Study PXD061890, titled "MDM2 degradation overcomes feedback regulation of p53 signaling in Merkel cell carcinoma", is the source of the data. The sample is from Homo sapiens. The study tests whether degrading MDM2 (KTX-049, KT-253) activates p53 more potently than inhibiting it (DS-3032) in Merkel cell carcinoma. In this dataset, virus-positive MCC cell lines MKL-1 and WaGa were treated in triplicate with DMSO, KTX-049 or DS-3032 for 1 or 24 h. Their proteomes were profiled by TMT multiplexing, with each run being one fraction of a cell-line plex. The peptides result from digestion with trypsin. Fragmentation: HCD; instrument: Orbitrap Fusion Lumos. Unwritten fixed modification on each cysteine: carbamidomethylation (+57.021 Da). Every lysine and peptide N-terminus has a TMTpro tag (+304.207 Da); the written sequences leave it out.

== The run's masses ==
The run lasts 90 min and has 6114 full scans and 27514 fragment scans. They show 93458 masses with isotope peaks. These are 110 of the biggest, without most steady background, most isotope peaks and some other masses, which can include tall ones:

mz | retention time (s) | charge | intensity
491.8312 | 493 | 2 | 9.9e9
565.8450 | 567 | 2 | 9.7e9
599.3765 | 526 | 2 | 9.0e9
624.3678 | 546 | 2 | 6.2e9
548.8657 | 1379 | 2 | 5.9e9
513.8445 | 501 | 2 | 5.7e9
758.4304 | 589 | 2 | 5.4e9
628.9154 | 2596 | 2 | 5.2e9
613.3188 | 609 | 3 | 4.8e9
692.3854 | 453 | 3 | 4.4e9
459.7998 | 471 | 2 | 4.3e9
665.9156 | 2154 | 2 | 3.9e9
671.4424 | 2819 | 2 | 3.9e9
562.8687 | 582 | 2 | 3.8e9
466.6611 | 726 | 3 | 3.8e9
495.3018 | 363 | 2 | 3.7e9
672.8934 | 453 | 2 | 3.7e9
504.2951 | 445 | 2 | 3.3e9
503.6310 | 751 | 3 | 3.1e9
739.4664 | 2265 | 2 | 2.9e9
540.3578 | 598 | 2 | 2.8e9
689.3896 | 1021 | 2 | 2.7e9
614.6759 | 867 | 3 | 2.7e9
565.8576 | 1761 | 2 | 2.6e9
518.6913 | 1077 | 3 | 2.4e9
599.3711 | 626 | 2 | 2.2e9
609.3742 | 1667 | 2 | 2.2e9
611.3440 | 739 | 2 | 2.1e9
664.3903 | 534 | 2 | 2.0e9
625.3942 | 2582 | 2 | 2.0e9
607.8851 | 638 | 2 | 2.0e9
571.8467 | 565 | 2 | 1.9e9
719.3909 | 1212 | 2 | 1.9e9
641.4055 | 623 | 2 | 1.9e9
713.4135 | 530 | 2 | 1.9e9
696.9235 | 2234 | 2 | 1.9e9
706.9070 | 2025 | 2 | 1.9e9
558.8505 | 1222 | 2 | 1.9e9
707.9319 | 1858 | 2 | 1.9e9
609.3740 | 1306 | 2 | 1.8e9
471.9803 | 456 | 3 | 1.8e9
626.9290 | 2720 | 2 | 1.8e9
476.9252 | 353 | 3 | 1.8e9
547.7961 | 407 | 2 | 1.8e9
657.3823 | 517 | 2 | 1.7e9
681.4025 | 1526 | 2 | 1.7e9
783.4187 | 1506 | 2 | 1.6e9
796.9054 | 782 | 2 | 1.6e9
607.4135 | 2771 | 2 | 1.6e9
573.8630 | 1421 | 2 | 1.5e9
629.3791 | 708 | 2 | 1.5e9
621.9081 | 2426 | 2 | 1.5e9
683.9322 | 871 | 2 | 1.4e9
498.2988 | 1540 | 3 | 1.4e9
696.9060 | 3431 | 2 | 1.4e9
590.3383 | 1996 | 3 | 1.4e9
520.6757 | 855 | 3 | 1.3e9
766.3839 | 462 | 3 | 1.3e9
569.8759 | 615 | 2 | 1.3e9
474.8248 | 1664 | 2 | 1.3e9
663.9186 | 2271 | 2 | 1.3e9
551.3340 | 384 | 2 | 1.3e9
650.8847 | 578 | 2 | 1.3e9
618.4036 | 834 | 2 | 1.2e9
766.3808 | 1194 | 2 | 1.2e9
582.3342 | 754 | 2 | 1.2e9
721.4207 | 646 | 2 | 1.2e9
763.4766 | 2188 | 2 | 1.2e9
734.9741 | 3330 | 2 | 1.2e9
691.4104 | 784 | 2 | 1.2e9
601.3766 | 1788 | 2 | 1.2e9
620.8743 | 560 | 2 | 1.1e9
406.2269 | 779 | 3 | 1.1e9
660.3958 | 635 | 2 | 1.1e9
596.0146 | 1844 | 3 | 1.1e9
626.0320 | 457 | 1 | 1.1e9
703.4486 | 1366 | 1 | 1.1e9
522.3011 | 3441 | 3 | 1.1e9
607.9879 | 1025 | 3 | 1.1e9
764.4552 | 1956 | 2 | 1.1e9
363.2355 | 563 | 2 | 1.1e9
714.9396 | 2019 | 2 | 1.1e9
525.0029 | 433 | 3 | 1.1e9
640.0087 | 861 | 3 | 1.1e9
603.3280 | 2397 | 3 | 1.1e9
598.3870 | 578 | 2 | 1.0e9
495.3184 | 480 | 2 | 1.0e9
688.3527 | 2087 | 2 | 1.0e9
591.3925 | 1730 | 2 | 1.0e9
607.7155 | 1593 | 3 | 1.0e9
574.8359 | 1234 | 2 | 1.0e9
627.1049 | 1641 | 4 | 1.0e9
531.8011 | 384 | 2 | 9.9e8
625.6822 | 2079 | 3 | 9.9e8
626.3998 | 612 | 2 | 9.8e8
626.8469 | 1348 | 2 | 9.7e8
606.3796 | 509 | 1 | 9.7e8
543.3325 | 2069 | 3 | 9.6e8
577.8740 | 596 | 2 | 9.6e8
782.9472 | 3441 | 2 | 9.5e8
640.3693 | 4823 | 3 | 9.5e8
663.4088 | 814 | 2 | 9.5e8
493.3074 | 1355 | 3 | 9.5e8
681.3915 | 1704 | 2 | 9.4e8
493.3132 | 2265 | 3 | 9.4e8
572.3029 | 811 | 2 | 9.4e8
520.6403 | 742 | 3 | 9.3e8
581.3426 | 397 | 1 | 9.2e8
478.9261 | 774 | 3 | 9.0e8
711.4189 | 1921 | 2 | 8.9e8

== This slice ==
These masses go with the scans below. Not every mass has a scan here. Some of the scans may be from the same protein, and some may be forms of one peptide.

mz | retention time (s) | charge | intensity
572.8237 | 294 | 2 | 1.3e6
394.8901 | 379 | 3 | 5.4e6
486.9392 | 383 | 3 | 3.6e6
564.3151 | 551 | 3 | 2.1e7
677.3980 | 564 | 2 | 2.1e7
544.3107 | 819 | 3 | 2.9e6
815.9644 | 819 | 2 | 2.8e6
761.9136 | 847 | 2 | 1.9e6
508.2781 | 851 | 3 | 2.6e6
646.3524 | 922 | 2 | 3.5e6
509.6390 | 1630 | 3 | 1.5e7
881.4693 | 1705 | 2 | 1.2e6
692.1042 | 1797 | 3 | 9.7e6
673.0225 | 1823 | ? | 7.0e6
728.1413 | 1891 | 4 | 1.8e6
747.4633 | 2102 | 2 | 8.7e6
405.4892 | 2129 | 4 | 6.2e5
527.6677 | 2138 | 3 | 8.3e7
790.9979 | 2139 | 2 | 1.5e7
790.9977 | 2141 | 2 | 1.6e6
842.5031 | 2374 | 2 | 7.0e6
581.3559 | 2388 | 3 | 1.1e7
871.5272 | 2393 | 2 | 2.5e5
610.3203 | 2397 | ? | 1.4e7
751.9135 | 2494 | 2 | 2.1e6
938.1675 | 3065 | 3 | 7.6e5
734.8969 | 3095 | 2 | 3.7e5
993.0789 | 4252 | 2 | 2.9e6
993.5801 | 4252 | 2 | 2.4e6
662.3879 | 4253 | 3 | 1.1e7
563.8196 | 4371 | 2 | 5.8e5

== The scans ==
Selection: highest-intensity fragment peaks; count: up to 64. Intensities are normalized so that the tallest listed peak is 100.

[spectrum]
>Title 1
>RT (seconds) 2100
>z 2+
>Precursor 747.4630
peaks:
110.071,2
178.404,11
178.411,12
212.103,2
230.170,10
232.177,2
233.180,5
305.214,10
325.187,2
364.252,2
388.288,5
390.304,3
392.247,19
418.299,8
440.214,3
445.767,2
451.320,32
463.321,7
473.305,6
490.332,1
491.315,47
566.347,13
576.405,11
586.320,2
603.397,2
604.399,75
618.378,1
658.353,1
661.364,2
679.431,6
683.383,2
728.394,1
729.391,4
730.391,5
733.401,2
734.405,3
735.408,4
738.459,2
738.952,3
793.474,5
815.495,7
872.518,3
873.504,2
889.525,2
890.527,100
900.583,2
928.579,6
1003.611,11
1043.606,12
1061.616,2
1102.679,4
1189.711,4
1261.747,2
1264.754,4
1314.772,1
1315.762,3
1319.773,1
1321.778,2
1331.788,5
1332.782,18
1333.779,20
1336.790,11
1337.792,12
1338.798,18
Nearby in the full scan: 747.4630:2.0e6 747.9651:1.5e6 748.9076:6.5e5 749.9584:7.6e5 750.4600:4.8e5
Fragment annotation: y1 +K 451.320 | y2 +D 566.347 | y3 +I 679.431 | y4 +N 793.474 | y5 +P 890.527 | y5 2+ 445.767 | y6 +I 1003.611 | y7 +V 1102.679 | b1 +S 392.247 | b2 +V 491.315 | b3 +I 604.399 | b5 +PN 815.495 | b6 +I 928.579 | b7 +D 1043.606 | y5-H2O 872.518 | y5-NH3 873.504 | b2-H2O 473.305 | a1 364.252 | a2 463.321 | a3 576.405 | a6 900.583 | prec-H2O 2+ 738.459 | prec-NH3 2+ 738.952 | int PN 212.103 | int IPN 325.187 | int PNID 440.214 | whole tag 305.214
Possible peptides:
1) SVIPNIDK	99%
From: A-kinase anchor protein 11 (AKAP11, Q9UKA4)

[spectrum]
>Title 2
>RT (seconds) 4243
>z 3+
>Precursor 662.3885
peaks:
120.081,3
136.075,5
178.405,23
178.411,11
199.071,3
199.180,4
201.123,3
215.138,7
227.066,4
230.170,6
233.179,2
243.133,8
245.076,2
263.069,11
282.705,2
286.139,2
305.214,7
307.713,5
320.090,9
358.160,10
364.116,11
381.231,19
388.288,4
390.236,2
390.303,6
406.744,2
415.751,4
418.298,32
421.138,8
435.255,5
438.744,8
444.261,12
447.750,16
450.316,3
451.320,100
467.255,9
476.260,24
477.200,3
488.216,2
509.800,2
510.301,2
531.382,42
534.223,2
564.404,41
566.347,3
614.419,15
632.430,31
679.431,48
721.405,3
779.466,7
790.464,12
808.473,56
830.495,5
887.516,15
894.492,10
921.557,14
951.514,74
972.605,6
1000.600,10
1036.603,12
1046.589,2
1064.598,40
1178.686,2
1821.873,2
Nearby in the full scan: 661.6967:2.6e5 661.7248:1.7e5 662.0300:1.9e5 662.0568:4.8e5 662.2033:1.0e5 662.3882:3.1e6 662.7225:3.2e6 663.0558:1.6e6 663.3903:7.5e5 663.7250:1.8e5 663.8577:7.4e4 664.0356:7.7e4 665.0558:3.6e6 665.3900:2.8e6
Fragment annotation: y1 +K 451.320 | y2 +I 564.404 | y2 2+ 282.705 | y3 +D 679.431 | y4 +E 808.473 | y5 +I 921.557 | b1 +I 418.298 | b2 +L 531.382 | b3 +T 632.430 | b4 +M[+15.9949] 779.466 | b5 +D 894.492 | b6 +G 951.514 | b7 +L 1064.598 | y4-H2O 790.464 | b3-H2O 614.419 | b5-CH4SO 830.495 | b6-CH4SO 887.516 | b7-CH4SO 1000.600 | b7-H2O 1046.589 | a1 390.303 | a7 1036.603 | int LT 215.138 | int ED-H2O 227.066 | int IE 243.133 | int ED 245.076 | int M[+15.9949]D 263.069 | int DGL 286.139 | int M[+15.9949]DG 320.090 | int IED 358.160 | int TM[+15.9949]D 364.116 | int TM[+15.9949]DG 421.138 | int LTM[+15.9949]D 477.200 | whole tag 305.214
Possible peptides:
1) ILTM[+15.9949]DGLIEDIK	99%
From: Small ribosomal subunit protein bS21m (MRPS21, P82921)

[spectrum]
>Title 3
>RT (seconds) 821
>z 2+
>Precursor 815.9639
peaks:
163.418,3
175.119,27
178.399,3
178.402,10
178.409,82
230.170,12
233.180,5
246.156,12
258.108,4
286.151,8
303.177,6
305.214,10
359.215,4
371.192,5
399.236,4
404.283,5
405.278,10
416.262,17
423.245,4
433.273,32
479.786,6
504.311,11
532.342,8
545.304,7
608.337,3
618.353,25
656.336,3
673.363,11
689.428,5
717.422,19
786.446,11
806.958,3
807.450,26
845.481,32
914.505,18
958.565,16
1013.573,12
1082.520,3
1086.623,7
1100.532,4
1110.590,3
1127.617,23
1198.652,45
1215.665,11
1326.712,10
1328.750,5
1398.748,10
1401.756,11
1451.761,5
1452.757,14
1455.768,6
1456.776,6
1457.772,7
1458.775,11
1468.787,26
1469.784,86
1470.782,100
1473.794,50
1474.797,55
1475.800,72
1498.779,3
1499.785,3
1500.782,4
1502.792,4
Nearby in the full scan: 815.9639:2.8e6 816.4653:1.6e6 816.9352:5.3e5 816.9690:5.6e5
Fragment annotation: y1 +R 175.119 | y2 +Q 303.177 | y3 +I 416.262 | y4 +E 545.304 | y5 +Q 673.363 | y6 +I 786.446 | y7 +Q 914.505 | y8 +V 1013.573 | y9 +N 1127.617 | y10 +A 1198.652 | b1 +Q 433.273 | b2 +A 504.311 | b3 +N 618.353 | b4 +V 717.422 | b5 +Q 845.481 | b6 +I 958.565 | b7 +Q 1086.623 | b8 +E 1215.665 | b9 +I 1328.750 | y2-NH3 286.151 | y3-NH3 399.236 | y5-NH3 656.336 | y9-NH3 1110.590 | a1 405.278 | a4 689.428 | prec-H2O 2+ 806.958 | prec-NH3 2+ 807.450 | int IQE 371.192 | whole tag 305.214
Possible peptides:
1) QANVQIQEIQR	99%
From: LINE-1 retrotransposable element ORF1 protein (L1RE1, Q9UN81)

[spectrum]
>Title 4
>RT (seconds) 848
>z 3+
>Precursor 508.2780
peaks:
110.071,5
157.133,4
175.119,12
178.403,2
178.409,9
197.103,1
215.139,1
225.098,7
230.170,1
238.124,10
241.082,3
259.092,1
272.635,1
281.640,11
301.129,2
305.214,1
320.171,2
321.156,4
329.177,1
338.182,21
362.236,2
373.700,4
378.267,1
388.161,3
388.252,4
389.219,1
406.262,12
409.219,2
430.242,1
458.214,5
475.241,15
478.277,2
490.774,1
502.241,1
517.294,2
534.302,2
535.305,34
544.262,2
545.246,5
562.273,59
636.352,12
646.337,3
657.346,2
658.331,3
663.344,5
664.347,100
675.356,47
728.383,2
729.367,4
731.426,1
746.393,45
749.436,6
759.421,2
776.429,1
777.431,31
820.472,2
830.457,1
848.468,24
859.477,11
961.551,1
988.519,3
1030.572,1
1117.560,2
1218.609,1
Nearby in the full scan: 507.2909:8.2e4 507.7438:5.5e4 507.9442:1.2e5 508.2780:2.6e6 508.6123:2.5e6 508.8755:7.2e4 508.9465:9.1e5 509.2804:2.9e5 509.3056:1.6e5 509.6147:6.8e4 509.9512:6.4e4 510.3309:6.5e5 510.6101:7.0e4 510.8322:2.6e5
Fragment annotation: y1 +R 175.119 | y2 +Y 338.182 | y3 +H 475.241 | y3 2+ 238.124 | y4 +S 562.273 | y4 2+ 281.640 | y5 +L 675.356 | y6 +A 746.393 | y6 2+ 373.700 | y7 +L 859.477 | y7 2+ 430.242 | y8 +E 988.519 | y9 +E 1117.560 | b1 +T 406.262 | b2 +E 535.305 | b3 +E 664.347 | b4 +L 777.431 | b5 +A 848.468 | b6 +L 961.551 | y2-H2O 320.171 | y2-NH3 321.156 | y3-NH3 458.214 | y4-H2O 544.262 | y4-NH3 545.246 | y4-H2O 2+ 272.635 | y5-H2O 657.346 | y5-NH3 658.331 | y5-H2O 2+ 329.177 | y6-H2O 728.383 | y6-NH3 729.367 | b2-H2O 517.294 | b3-H2O 646.337 | b4-H2O 759.421 | b5-H2O 830.457 | b7-H2O 1030.572 | a1 378.267 | a3 636.352 | a4 749.436 | a5 820.472 | int SH-CO 197.103 | int SH 225.098 | int EE-H2O 241.082 | int EE 259.092 | int HY 301.129 | int SHY 388.161 | int ALSH 409.219 | imm. H 110.071 | whole tag 305.214
Possible peptides:
1) TEELALSHYR	99%
From: Spermatogenesis-defective protein 39 homolog (VIPAS39, Q9H9C1)

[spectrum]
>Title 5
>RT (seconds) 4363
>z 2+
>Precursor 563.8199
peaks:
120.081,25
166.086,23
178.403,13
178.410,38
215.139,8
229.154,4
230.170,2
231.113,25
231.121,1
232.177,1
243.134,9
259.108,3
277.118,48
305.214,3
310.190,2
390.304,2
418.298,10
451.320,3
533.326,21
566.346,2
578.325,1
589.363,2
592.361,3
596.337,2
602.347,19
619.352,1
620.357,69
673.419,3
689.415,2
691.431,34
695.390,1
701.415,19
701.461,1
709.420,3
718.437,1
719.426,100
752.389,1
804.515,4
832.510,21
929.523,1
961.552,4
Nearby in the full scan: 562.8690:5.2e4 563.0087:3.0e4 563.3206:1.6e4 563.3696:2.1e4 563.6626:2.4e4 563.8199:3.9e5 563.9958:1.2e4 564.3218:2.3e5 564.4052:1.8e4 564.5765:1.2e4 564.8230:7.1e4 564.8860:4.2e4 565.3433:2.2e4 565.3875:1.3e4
Fragment annotation: y1 +F 166.086 | b1 +L 418.298 | b2 +D 533.326 | b3 +S 620.357 | b4 +V 719.426 | b5 +I 832.510 | b6 +E 961.552 | y2-H2O 277.118 | b3-H2O 602.347 | b4-H2O 701.415 | a1 390.304 | a3 592.361 | a4 691.431 | a5 804.515 | int IE-CO 215.139 | int IE 243.134 | imm. F 120.081 | whole tag 305.214
Possible peptides:
1) LDSVIEF	99%
From: Adenylate kinase 2, mitochondrial (AK2, P54819)

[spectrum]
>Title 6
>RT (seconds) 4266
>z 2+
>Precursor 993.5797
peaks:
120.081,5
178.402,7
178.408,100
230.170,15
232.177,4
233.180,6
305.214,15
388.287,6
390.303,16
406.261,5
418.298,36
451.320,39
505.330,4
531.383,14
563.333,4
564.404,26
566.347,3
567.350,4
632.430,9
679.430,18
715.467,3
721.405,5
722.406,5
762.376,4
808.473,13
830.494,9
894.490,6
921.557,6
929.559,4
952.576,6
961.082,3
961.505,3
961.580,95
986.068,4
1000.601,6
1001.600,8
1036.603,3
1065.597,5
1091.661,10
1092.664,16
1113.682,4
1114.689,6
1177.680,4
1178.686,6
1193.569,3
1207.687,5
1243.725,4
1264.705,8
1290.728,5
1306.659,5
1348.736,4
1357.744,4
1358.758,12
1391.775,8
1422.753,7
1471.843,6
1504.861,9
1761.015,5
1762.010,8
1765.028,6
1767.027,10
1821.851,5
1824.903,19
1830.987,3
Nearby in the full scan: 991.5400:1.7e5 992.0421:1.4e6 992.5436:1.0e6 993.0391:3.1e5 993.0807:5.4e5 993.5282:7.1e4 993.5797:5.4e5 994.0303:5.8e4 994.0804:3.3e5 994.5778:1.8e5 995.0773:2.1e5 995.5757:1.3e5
Fragment annotation: y1 +K 451.320 | y2 +I 564.404 | y3 +D 679.430 | y4 +E 808.473 | y5 +I 921.557 | y7 +GL 1091.661 | b1 +I 418.298 | b2 +L 531.383 | b3 +T 632.430 | b5 +M[+15.9949]D 894.490 | b8 +GLI 1177.680 | b4-CH4SO 715.467 | b5-CH4SO 830.494 | b7-CH4SO 1000.601 | b8-CH4SO 1113.682 | b10-CH4SO 1357.744 | a1 390.303 | prec-CH4SO 2+ 961.082 | whole tag 305.214 | prec-CH4SO 2+ isotope 961.580 | b7-CH4SO isotope 1001.600 | y7 isotope 1092.664 | b8-CH4SO isotope 1114.689 | b8 isotope 1178.686 | b10-CH4SO isotope 1358.758
Possible peptides:
1) ILTM[+15.9949]DGLIEDIK isolated at M+1	99%
From: Small ribosomal subunit protein bS21m (MRPS21, P82921)

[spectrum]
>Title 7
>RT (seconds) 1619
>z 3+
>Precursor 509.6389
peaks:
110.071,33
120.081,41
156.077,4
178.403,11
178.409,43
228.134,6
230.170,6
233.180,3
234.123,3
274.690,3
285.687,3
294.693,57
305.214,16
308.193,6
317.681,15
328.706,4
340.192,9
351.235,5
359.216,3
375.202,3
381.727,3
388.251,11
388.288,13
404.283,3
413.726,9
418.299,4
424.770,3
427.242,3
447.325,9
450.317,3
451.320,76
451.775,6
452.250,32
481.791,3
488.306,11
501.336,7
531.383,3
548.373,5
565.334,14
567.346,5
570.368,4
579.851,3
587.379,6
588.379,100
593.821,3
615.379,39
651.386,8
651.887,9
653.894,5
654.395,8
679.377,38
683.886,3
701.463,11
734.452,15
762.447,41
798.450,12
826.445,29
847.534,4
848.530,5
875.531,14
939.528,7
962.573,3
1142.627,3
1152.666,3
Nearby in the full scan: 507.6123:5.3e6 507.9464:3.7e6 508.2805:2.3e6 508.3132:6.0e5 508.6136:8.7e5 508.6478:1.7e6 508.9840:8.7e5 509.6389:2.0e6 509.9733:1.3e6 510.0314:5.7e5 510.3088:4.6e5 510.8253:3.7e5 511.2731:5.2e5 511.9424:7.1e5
Fragment annotation: y1 +K 451.320 | y2 +H 588.379 | y2 2+ 294.693 | y3 +I 701.463 | y3 2+ 351.235 | y4 +F 848.530 | y4 2+ 424.770 | b1 +M[+15.9949] 452.250 | b3 +NL 679.377 | b4 +F 826.445 | b5 +I 939.528 | y2-H2O 570.368 | b3-CH4SO 615.379 | b4-CH4SO 762.447 | b5-CH4SO 875.531 | a3 651.386 | a4 798.450 | prec-CH4SO 3+ 488.306 | int NL 228.134 | int NLF 375.202 | imm. H 110.071 | imm. F 120.081 | whole tag 305.214
Possible peptides:
1) M[+15.9949]NLFIHK	75%

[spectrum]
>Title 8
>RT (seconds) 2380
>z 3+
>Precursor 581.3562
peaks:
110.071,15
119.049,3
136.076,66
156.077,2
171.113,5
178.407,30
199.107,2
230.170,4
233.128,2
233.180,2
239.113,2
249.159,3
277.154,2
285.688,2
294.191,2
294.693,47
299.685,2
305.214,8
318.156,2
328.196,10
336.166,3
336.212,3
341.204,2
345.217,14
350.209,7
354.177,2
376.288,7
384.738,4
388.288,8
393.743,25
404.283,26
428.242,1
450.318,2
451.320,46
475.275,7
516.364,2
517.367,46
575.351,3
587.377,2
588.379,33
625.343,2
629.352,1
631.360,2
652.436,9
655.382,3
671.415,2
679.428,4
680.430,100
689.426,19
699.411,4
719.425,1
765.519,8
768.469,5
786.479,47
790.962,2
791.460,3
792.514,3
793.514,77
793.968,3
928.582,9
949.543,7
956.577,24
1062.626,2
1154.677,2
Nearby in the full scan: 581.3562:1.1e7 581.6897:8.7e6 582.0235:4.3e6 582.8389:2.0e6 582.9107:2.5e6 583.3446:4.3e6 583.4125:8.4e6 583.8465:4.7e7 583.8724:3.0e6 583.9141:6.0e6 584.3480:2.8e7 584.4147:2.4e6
Fragment annotation: y1 +K 451.320 | y2 +H 588.379 | y2 2+ 294.693 | y3 +T 689.426 | y3 2+ 345.217 | y4 +P 786.479 | y4 2+ 393.743 | y5 +Y 949.543 | y5 2+ 475.275 | y6 +L 1062.626 | b1 +V 404.283 | b2 +L 517.367 | b3 +Y 680.430 | b4 +L 793.514 | b5 +Y 956.577 | b7 +PT 1154.677 | y3-H2O 671.415 | y3-H2O 2+ 336.212 | y4-H2O 768.469 | y4-H2O 2+ 384.738 | a1 376.288 | a3 652.436 | a4 765.519 | a5 928.582 | prec-H2O 3+ 575.351 | int PT-CO 171.113 | int PT 199.107 | int TH 239.113 | int LY-CO 249.159 | int LY 277.154 | int PTH-H2O 318.156 | int PTH 336.166 | imm. H 110.071 | imm. Y 136.076 | whole tag 305.214
Possible peptides:
1) VLYLYPTHK	99%
From: Zinc finger CCCH-type with G patch domain-containing protein (ZGPAT, Q8N5A5)

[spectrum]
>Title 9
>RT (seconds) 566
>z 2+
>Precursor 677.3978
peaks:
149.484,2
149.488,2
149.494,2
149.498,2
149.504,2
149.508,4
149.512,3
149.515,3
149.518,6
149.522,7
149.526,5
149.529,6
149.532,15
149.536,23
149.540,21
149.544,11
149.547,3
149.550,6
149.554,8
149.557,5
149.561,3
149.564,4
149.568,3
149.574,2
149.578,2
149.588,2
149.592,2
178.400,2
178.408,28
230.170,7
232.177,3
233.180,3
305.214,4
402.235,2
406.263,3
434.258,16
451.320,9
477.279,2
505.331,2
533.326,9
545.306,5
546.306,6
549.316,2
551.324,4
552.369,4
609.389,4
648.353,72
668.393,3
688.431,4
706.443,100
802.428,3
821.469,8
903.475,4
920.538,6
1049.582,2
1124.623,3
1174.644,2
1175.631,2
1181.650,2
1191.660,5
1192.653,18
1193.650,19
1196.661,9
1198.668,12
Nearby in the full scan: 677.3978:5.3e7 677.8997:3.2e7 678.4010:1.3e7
Fragment annotation: y1 +K 451.320 | y2 +T 552.369 | y3 +G 609.389 | y4 +P 706.443 | y5 +D 821.469 | y6 +V 920.538 | b1 +E 434.258 | b2 +V 533.326 | b3 +D 648.353 | b5 +PG 802.428 | b6 +T 903.475 | y4-H2O 688.431 | y5-H2O 2+ 402.235 | a1 406.263 | a2 505.331 | prec-H2O 2+ 668.393 | whole tag 305.214
Possible peptides:
1) EVDPGTK	99%
From: LIM domain-containing protein 2 (LIMD2, Q9BT23)

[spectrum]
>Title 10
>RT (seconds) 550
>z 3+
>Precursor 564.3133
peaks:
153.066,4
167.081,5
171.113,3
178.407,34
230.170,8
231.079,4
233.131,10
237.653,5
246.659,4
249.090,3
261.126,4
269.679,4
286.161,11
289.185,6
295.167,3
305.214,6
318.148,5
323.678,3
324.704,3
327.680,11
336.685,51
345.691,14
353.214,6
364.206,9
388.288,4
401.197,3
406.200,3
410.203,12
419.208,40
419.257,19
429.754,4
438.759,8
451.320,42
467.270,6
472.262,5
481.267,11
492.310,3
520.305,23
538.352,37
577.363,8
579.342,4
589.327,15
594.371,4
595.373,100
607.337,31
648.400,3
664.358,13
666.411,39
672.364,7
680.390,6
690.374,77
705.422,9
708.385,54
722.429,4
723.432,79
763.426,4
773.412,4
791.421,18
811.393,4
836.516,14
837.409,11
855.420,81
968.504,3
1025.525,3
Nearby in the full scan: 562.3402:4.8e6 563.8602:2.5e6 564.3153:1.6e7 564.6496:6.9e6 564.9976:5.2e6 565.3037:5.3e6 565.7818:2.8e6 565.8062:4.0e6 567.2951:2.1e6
Fragment annotation: y1 +K 451.320 | y2 +S 538.352 | y2 2+ 269.679 | y3 +G 595.373 | y4 +A 666.411 | y5 +G 723.432 | y6 +I 836.516 | b1 +N 419.257 | b2 +T 520.305 | b3 +S 607.337 | b4 +T 708.385 | b5 +M[+15.9949] 855.420 | b6 +I 968.504 | b7 +G 1025.525 | y3-H2O 577.363 | y3-H2O 2+ 289.185 | y4-H2O 648.400 | y4-H2O 2+ 324.704 | y5-H2O 705.422 | y5-H2O 2+ 353.214 | b3-H2O 589.327 | b4-H2O 690.374 | b5-CH4SO 791.421 | b5-H2O 837.409 | a2 492.310 | a3 579.342 | a4 680.390 | int IG 171.113 | int TM[+15.9949]-H2O 231.079 | int M[+15.9949]I-CO 233.131 | int TM[+15.9949] 249.090 | int M[+15.9949]I 261.126 | int M[+15.9949]IG 318.148 | whole tag 305.214
Possible peptides:
1) NTSTM[+15.9949]IGAGSK	99%
From: Serine/threonine-protein kinase PAK 1 (PAK1, Q13153)

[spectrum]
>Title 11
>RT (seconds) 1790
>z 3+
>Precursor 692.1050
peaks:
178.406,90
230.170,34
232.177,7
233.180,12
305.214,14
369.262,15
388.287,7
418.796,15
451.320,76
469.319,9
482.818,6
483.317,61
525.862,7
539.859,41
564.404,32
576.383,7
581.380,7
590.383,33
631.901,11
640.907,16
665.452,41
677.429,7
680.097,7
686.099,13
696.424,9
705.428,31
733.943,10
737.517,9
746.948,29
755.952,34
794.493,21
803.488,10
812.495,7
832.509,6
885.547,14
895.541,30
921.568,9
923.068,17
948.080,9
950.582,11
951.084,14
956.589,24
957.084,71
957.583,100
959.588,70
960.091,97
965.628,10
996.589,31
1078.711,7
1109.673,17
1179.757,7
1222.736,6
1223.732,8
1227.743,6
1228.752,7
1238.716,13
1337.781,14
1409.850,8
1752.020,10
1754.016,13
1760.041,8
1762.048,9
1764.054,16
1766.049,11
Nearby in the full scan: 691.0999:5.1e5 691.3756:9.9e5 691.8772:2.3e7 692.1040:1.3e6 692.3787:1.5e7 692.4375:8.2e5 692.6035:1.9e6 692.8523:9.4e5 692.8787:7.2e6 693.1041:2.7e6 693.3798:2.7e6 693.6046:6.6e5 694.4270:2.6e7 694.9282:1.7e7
Fragment annotation: y1 +K 451.320 | y2 +I 564.404 | y3 +T 665.452 | y4 +E 794.493 | y5 +T 895.541 | y6 +T 996.589 | y7 +I 1109.673 | y8 +E 1238.716 | y9 +V 1337.781 | b1 +K 737.517 | b1 2+ 369.262 | b2 2+ +V 418.796 | b3 +E 965.628 | b3 2+ 483.317 | b4 +I 1078.711 | b4 2+ 539.859 | b5 +T 1179.757 | b5 2+ 590.383 | b6 2+ +T 640.907 | b7 +E 1409.850 | b7 2+ 705.428 | b8 2+ +T 755.952 | b9 2+ +I 812.495 | b5-H2O 2+ 581.380 | b6-H2O 2+ 631.901 | b7-H2O 2+ 696.424 | b8-H2O 2+ 746.948 | b9-H2O 2+ 803.488 | prec-H2O 3+ 686.099 | whole tag 305.214
Possible peptides:
1) KVEITTETIK	99%
From: GPI-anchor transamidase (PIGK, Q92643)

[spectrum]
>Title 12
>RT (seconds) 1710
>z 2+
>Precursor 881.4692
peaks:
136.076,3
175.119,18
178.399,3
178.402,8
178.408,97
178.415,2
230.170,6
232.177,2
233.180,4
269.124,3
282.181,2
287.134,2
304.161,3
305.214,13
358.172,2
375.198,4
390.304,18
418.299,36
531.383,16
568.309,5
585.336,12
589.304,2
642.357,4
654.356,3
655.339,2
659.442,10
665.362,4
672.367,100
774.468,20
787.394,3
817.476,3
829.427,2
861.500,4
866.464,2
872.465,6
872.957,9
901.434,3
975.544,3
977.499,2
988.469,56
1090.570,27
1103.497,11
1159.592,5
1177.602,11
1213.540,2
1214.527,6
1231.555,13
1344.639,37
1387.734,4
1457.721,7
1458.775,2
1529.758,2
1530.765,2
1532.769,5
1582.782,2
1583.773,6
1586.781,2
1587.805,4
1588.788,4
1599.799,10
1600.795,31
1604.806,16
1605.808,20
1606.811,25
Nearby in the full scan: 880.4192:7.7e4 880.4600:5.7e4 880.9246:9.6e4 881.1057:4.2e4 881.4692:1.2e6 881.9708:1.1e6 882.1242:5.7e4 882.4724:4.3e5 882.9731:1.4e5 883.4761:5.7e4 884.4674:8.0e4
Fragment annotation: y1 +R 175.119 | y2 +E 304.161 | y3 +A 375.198 | y5 +PL 585.336 | y6 +S 672.367 | y7 +D 787.394 | y8 +N 901.434 | y9 +S 988.469 | y10 +D 1103.497 | y11 +Q 1231.555 | y12 +L 1344.639 | b1 +I 418.299 | b2 +L 531.383 | b3 +Q 659.442 | b4 +D 774.468 | b5 +S 861.500 | b6 +N 975.544 | b7 +D 1090.570 | b8 +S 1177.602 | b10 +PL 1387.734 | b11 +A 1458.775 | b12 +E 1587.805 | y2-NH3 287.134 | y3-NH3 358.172 | y5-NH3 568.309 | y6-H2O 654.356 | y6-NH3 655.339 | y11-H2O 1213.540 | y11-NH3 1214.527 | b8-H2O 1159.592 | a1 390.304 | prec-H2O 2+ 872.465 | prec-NH3 2+ 872.957 | int PLA 282.181 | whole tag 305.214
Possible peptides:
1) ILQDSNDSPLAER	99%
From: Spindlin-3 (SPIN3, Q5JUX0)

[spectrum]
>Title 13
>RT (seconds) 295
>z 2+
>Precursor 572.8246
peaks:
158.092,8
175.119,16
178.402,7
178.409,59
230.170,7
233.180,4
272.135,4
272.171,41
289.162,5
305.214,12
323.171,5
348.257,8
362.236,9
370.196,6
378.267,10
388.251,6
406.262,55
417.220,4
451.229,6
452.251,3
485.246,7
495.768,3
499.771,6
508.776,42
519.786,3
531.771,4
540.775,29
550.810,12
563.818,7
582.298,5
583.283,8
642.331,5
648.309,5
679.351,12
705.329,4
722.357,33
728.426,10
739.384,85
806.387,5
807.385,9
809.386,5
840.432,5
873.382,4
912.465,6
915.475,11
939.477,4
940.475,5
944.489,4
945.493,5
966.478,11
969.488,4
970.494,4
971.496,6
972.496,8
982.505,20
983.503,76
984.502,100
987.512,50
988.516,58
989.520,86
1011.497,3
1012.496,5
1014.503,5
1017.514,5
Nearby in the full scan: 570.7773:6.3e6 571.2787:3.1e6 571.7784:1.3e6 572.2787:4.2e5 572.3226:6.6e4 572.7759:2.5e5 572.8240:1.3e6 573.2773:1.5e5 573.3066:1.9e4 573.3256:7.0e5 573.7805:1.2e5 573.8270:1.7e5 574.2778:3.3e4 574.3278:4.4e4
Fragment annotation: y1 +R 175.119 | y3 +GG 289.162 | y4 +Q 417.220 | y6 +PQ 642.331 | y7 +P 739.384 | y7 2+ 370.196 | b1 +T 406.262 | b4 +PPQ 728.426 | y1-NH3 158.092 | y3-NH3 272.135 | y7-NH3 722.357 | a1 378.267 | prec-H2O 2+ 563.818 | int PPQ 323.171 | int PPQQ 451.229 | whole tag 305.214
Possible peptides:
1) TPPQQGGR	98%
From: Coiled-coil domain-containing protein 9 (CCDC9, Q9Y3X0)

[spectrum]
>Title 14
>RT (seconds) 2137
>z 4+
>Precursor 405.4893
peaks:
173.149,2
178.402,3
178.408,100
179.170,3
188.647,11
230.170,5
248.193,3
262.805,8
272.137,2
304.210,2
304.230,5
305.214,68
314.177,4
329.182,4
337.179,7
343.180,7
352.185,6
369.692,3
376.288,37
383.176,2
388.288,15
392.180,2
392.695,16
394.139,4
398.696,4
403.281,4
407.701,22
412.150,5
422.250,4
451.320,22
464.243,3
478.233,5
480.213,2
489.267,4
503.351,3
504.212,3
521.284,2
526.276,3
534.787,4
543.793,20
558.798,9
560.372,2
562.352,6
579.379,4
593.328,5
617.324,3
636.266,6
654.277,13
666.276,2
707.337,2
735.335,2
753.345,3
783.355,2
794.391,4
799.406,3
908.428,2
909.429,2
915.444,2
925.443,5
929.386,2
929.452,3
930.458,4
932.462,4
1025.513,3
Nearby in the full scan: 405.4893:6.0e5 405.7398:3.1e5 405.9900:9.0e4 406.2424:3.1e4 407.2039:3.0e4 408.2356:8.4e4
Fragment annotation: y1 +K 451.320 | y2 +Q 579.379 | y4 2+ +LI 403.281 | y7 2+ +GSE[+37.9469] 558.798 | b2 +VV 503.351 | b3 +G 560.372 | y2-NH3 562.352 | y6-H2O 2+ 521.284 | a1 376.288 | whole tag 305.214
Possible peptides:
1) VVGSELIQK, carrying a calcium ion in place of two protons (+37.947 Da) at an undetermined site	60%
From: 26S proteasome regulatory subunit 4 (PSMC1, P62191), if the peptide is right

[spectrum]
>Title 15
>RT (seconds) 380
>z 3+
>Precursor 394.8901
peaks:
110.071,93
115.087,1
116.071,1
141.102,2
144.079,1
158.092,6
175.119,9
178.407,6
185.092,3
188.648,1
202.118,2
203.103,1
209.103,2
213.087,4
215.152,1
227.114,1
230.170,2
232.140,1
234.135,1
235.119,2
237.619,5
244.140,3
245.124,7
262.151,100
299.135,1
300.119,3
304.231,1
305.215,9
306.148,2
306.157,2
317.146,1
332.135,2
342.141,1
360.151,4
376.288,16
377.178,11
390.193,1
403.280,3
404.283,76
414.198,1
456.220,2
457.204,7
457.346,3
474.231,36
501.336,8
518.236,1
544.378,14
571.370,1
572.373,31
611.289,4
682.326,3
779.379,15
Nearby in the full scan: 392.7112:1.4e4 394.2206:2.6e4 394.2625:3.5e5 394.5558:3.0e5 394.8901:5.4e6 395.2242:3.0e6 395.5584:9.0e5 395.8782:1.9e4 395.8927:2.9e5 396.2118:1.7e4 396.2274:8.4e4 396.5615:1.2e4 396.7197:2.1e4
Fragment annotation: y1 +R 175.119 | y2 +S 262.151 | y3 +D 377.178 | y4 +P 474.231 | y4 2+ 237.619 | y5 +H 611.289 | y5 2+ 306.148 | y6 +A 682.326 | y7 +P 779.379 | y7 2+ 390.193 | b1 +V 404.283 | b2 +P 501.336 | b3 +A 572.373 | y1-NH3 158.092 | y2-H2O 244.140 | y2-NH3 245.124 | y3-NH3 360.151 | y4-H2O 456.220 | y4-NH3 457.204 | a1 376.288 | a3 544.378 | int PD-CO 185.092 | int AH 209.103 | int PD 213.087 | int HP 235.119 | int PDS 300.119 | int PAH 306.157 | int PAHPD 518.236 | imm. H 110.071 | whole tag 305.215
Possible peptides:
1) VPAHPDSR	99%
From: Probable cytosolic iron-sulfur protein assembly protein CIAO1 (CIAO1, O76071)

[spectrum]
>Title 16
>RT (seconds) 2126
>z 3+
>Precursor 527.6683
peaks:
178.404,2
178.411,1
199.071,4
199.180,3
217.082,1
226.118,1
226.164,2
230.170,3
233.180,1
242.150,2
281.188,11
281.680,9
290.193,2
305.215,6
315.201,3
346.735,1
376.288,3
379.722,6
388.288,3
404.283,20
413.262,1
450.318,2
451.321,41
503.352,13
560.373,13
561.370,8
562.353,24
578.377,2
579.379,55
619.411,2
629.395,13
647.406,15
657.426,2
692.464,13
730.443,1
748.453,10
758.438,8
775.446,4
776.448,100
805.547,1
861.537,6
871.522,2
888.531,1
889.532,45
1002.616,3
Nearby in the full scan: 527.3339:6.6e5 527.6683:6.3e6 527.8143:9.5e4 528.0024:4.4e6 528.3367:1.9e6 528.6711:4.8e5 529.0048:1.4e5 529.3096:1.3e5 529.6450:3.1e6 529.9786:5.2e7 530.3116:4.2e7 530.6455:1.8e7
Fragment annotation: y1 +K 451.321 | y1 2+ 226.164 | y2 +Q 579.379 | y2 2+ 290.193 | y3 +I 692.464 | y3 2+ 346.735 | y4 +L 805.547 | b1 +V 404.283 | b2 +V 503.352 | b3 +G 560.373 | b4 +S 647.406 | b5 +E 776.448 | b6 +L 889.532 | b7 +I 1002.616 | y2-H2O 561.370 | y2-NH3 562.353 | y2-NH3 2+ 281.680 | b4-H2O 629.395 | b5-H2O 758.438 | b6-H2O 871.522 | a1 376.288 | a4 619.411 | a5 748.453 | a6 861.537 | int SE-H2O 199.071 | int SE 217.082 | int IQ 242.150 | whole tag 305.215
Possible peptides:
1) VVGSELIQK	99%
From: 26S proteasome regulatory subunit 4 (PSMC1, P62191)

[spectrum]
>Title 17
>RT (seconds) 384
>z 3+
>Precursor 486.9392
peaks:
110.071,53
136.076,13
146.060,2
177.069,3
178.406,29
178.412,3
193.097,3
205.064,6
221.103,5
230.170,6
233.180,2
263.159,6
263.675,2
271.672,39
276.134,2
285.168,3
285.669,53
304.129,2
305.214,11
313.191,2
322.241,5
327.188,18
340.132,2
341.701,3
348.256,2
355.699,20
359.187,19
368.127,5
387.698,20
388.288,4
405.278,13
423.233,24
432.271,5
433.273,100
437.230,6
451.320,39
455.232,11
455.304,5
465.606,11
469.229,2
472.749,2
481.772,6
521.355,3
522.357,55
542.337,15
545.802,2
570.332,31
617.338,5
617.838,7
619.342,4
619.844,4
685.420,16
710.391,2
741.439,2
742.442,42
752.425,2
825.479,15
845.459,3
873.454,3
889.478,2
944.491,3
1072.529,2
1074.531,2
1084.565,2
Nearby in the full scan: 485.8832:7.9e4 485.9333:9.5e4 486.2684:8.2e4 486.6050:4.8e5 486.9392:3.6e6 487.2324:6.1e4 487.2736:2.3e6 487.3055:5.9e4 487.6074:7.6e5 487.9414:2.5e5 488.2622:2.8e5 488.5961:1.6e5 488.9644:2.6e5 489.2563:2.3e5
Fragment annotation: y1 +K 451.320 | y2 +A 522.357 | y3 +Y 685.420 | y4 +G 742.442 | y5 +M[+15.9949] 889.478 | b1 +Q 433.273 | b2 +H 570.332 | b2 2+ 285.669 | b3 2+ +M[+15.9949] 359.187 | b4 2+ +G 387.698 | b5 2+ +Y 469.229 | y5-CH4SO 825.479 | b4-CH4SO 710.391 | b5-CH4SO 873.454 | b6-CH4SO 944.491 | a1 405.278 | a2 542.337 | prec-CH4SO 3+ 465.606 | int M[+15.9949]G-CO 177.069 | int M[+15.9949]G 205.064 | int M[+15.9949]GY 368.127 | imm. H 110.071 | imm. Y 136.076 | whole tag 305.214
Possible peptides:
1) QHM[+15.9949]GYAK	99%
From: Luc7-like protein 3 (LUC7L3, O95232)

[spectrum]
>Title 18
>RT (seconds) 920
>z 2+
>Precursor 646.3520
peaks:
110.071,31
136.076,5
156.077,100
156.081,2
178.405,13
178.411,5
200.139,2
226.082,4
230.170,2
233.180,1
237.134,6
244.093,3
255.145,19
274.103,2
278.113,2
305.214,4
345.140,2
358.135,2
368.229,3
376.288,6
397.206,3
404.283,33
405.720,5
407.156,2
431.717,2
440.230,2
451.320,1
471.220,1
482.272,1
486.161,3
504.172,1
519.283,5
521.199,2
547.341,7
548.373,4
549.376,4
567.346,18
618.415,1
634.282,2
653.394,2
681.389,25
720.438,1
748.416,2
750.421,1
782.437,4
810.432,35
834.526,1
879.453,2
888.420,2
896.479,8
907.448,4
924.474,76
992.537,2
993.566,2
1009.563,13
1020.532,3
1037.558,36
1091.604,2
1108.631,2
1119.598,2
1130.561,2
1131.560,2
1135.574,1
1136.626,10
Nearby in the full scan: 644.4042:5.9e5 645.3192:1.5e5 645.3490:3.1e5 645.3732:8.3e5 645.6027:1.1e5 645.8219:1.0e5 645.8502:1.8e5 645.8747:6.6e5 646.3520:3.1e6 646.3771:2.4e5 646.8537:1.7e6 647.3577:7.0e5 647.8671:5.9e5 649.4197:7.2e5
Fragment annotation: y1 +H 156.077 | y2 +V 255.145 | y3 +L 368.229 | y4 +N 482.272 | y7 +YNE 888.420 | b1 +V 404.283 | b2 +Y 567.346 | b3 +N 681.389 | b4 +E 810.432 | b5 +N 924.474 | b6 +L 1037.558 | b7 +V 1136.626 | y2-H2O 237.134 | b5-NH3 907.448 | b6-NH3 1020.532 | b7-NH3 1119.598 | a1 376.288 | a3 653.394 | a4 782.437 | a5 896.479 | a6 1009.563 | a7 1108.631 | int NE-H2O 226.082 | int NE 244.093 | int YN 278.113 | int NEN 358.135 | int YNE 407.156 | int NENL 471.220 | int YNEN 521.199 | imm. H 110.071 | imm. Y 136.076 | whole tag 305.214
Possible peptides:
1) VYNENLVH	99%
From: Pre-mRNA-splicing factor SPF27 (BCAS2, O75934)

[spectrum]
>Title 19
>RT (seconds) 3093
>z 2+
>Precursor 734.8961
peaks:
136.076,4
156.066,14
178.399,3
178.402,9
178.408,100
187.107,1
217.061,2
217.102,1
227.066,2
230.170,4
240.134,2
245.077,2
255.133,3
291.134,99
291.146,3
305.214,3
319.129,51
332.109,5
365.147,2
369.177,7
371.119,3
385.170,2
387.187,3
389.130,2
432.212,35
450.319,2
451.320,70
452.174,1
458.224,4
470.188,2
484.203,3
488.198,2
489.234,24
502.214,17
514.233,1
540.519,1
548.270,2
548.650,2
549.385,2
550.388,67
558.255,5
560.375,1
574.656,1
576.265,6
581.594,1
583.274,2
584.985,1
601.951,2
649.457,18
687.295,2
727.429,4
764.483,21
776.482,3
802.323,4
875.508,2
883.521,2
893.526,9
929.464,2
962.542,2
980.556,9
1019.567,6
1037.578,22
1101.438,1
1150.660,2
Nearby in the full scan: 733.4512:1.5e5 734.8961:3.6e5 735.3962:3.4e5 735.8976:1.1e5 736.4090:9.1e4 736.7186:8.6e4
Fragment annotation: none made
Possible peptides: unassigned

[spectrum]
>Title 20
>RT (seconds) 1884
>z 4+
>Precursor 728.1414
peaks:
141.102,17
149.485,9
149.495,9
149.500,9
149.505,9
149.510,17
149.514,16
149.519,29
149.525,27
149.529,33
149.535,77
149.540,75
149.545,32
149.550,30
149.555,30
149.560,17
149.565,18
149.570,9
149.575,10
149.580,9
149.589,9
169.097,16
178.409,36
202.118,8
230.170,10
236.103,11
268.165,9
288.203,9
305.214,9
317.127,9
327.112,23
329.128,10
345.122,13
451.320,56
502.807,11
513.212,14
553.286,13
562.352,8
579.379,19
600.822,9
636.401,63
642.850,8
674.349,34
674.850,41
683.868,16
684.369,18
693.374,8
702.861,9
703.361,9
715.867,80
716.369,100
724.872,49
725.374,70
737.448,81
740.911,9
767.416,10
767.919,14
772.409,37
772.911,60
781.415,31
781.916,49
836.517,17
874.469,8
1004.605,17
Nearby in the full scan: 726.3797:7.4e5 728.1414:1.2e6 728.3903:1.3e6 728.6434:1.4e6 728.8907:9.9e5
Fragment annotation: y1 +K 451.320 | y2 +Q 579.379 | y3 +G 636.401 | y4 +T 737.448 | y5 +V 836.517 | y7 +PA 1004.605 | y7 2+ 502.807 | b8 2+ 553.286 | b10 2+ +LE 674.349 | b11 2+ +T 724.872 | b12 2+ +L 781.415 | y2-NH3 562.352 | b9-H2O 2+ 600.822 | b11-H2O 2+ 715.867 | b12-H2O 2+ 772.409 | int PAV 268.165 | int PSC-H2O 327.112 | int CPA 329.128 | int PSC 345.122 | int PSCPA 513.212 | whole tag 305.214 | b10 2+ isotope 674.850 | b11-H2O 2+ isotope 716.369 | b11 2+ isotope 725.374 | b12-H2O 2+ isotope 772.911 | b12 2+ isotope 781.916
Possible peptides:
1) VSM[+15.9949]VHGSSLETLPSCPAVTGQK	99%
From: A-kinase anchor protein 11 (AKAP11, Q9UKA4)

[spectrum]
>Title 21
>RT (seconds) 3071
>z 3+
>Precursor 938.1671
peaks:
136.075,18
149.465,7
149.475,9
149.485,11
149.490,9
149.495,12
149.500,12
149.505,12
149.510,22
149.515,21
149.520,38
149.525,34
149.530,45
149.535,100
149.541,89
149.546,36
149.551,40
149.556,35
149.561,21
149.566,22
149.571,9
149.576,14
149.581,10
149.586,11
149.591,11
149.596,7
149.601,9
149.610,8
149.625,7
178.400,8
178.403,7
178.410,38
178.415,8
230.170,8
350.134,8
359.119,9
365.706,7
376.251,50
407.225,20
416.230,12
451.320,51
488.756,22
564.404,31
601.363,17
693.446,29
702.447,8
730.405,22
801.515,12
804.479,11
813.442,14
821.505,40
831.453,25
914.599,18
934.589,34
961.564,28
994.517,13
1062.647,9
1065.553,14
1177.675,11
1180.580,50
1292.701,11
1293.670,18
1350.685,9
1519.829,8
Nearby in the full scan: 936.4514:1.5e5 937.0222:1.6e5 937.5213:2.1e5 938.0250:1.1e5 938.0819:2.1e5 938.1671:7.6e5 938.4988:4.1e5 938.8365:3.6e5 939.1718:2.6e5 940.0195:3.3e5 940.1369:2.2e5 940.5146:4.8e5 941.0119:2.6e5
Fragment annotation: y1 +K 451.320 | y2 +I 564.404 | y3 +E 693.446 | y4 +Q 821.505 | y5 +I 934.589 | y6 +Q 1062.647 | y7 +N[+0.9840] 1177.675 | y8 +D 1292.701 | y11 +GGL 1519.829 | b1 +A 376.251 | b3 +PQ 601.363 | b4 +E 730.405 | b5 +T 831.453 | b6 +Y 994.517 | b7 +A 1065.553 | b8 +D 1180.580 | b9 +I 1293.670 | b10 +G 1350.685 | y4-NH3 804.479 | b5-H2O 813.442 | int YAD 350.134 | int DN[+0.9840]Q 359.119 | imm. Y 136.075
Possible peptides:
1) APQETYADIGGLDN[+0.9840]QIQEIK	98%
From: 26S proteasome regulatory subunit 4 (PSMC1, P62191)

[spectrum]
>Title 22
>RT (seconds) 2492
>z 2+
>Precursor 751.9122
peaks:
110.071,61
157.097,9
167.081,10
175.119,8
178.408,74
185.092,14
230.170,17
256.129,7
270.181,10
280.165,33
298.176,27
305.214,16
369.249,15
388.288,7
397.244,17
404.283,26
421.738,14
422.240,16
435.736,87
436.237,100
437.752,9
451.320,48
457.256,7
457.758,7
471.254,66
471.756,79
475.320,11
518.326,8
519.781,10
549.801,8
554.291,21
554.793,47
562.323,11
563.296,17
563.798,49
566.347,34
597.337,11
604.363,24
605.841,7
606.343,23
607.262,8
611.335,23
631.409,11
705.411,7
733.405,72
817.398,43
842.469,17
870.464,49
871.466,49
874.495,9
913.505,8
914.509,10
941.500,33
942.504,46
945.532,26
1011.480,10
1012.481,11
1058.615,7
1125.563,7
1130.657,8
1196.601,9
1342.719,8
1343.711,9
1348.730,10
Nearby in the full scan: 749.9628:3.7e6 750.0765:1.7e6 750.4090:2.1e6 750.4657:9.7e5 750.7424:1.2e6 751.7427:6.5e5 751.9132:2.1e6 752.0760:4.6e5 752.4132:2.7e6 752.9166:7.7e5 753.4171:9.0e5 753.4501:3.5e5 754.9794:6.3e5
Fragment annotation: y5 562.323 | b1 +V 404.283 | b2 +A 475.320 | b3 +E 604.363 | b4 +E 733.405 | b5 +H 870.464 | b5 2+ 435.736 | b6 +A 941.500 | b6 2+ 471.254 | b7 2+ +P 519.781 | b8 2+ +S 563.296 | b8-H2O 2+ 554.291 | a4 705.411 | a5 842.469 | a6 913.505 | int APS 256.129 | int PSI-H2O 280.165 | int PSI 298.176 | int PSIV 397.244 | imm. H 110.071 | whole tag 305.214 | b5 isotope 871.466
Possible peptides:
1) VAEEHAPSIVF	99%
From: 26S proteasome regulatory subunit 4 (PSMC1, P62191)

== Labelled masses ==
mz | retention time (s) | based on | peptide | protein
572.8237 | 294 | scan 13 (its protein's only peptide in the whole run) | TPPQQGGR | CCDC9 (rests on one peptide)
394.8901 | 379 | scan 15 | VPAHPDSR | CIAO1
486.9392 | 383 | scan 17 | QHM[+15.9949]GYAK | LUC7L3
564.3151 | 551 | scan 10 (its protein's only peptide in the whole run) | NTSTM[+15.9949]IGAGSK | PAK1 (rests on one peptide)
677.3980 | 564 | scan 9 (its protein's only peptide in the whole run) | EVDPGTK | LIMD2 (rests on one peptide)
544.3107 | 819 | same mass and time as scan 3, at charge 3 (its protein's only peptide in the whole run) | QANVQIQEIQR | L1RE1 (rests on one peptide)
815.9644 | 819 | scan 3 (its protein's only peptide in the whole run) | QANVQIQEIQR | L1RE1 (rests on one peptide)
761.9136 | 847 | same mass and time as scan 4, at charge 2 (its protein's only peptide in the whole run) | TEELALSHYR | VIPAS39 (rests on one peptide)
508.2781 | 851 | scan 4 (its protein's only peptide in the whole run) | TEELALSHYR | VIPAS39 (rests on one peptide)
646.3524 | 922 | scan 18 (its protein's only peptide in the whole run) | VYNENLVH | BCAS2 (rests on one peptide)
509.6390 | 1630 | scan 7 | M[+15.9949]NLFIHK (uncertain) | -
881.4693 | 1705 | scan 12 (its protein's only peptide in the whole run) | ILQDSNDSPLAER | SPIN3 (rests on one peptide)
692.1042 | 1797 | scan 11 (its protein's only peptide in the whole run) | KVEITTETIK | PIGK (rests on one peptide)
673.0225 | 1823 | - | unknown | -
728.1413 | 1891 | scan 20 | VSM[+15.9949]VHGSSLETLPSCPAVTGQK | AKAP11
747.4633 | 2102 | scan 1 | SVIPNIDK | AKAP11
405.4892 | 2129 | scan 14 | VVGSELIQK, carrying a calcium ion in place of two protons (+37.947 Da) at an undetermined site (uncertain) | PSMC1, if the peptide is right
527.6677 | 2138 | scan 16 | VVGSELIQK | PSMC1
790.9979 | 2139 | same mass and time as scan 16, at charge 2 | VVGSELIQK | PSMC1
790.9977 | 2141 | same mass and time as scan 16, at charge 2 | VVGSELIQK | PSMC1
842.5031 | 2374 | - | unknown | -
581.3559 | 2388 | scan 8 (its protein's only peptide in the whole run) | VLYLYPTHK | ZGPAT (rests on one peptide)
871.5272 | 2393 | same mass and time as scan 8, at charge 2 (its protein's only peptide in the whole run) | VLYLYPTHK | ZGPAT (rests on one peptide)
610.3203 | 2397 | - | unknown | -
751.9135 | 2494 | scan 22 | VAEEHAPSIVF | PSMC1
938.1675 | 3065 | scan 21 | APQETYADIGGLDN[+0.9840]QIQEIK | PSMC1
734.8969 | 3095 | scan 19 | unknown | -
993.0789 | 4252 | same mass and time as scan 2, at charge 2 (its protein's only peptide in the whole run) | ILTM[+15.9949]DGLIEDIK | MRPS21 (rests on one peptide)
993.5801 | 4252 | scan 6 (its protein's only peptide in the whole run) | ILTM[+15.9949]DGLIEDIK isolated at M+1 | MRPS21 (rests on one peptide)
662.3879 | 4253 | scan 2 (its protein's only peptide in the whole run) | ILTM[+15.9949]DGLIEDIK | MRPS21 (rests on one peptide)
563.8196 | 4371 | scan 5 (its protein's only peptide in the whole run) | LDSVIEF | AK2 (rests on one peptide)

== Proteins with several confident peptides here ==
- Scans 1 and 20: 2 peptides of A-kinase anchor protein 11 (AKAP11, Q9UKA4). These scans cover residues 956-963 and 1012-1033 of its 1901 residues.
- Scans 16, 21 and 22: 3 peptides of 26S proteasome regulatory subunit 4 (PSMC1, P62191). These scans cover residues 179-198, 250-258 and 273-283 of its 440 residues. Scan 14 may belong here too.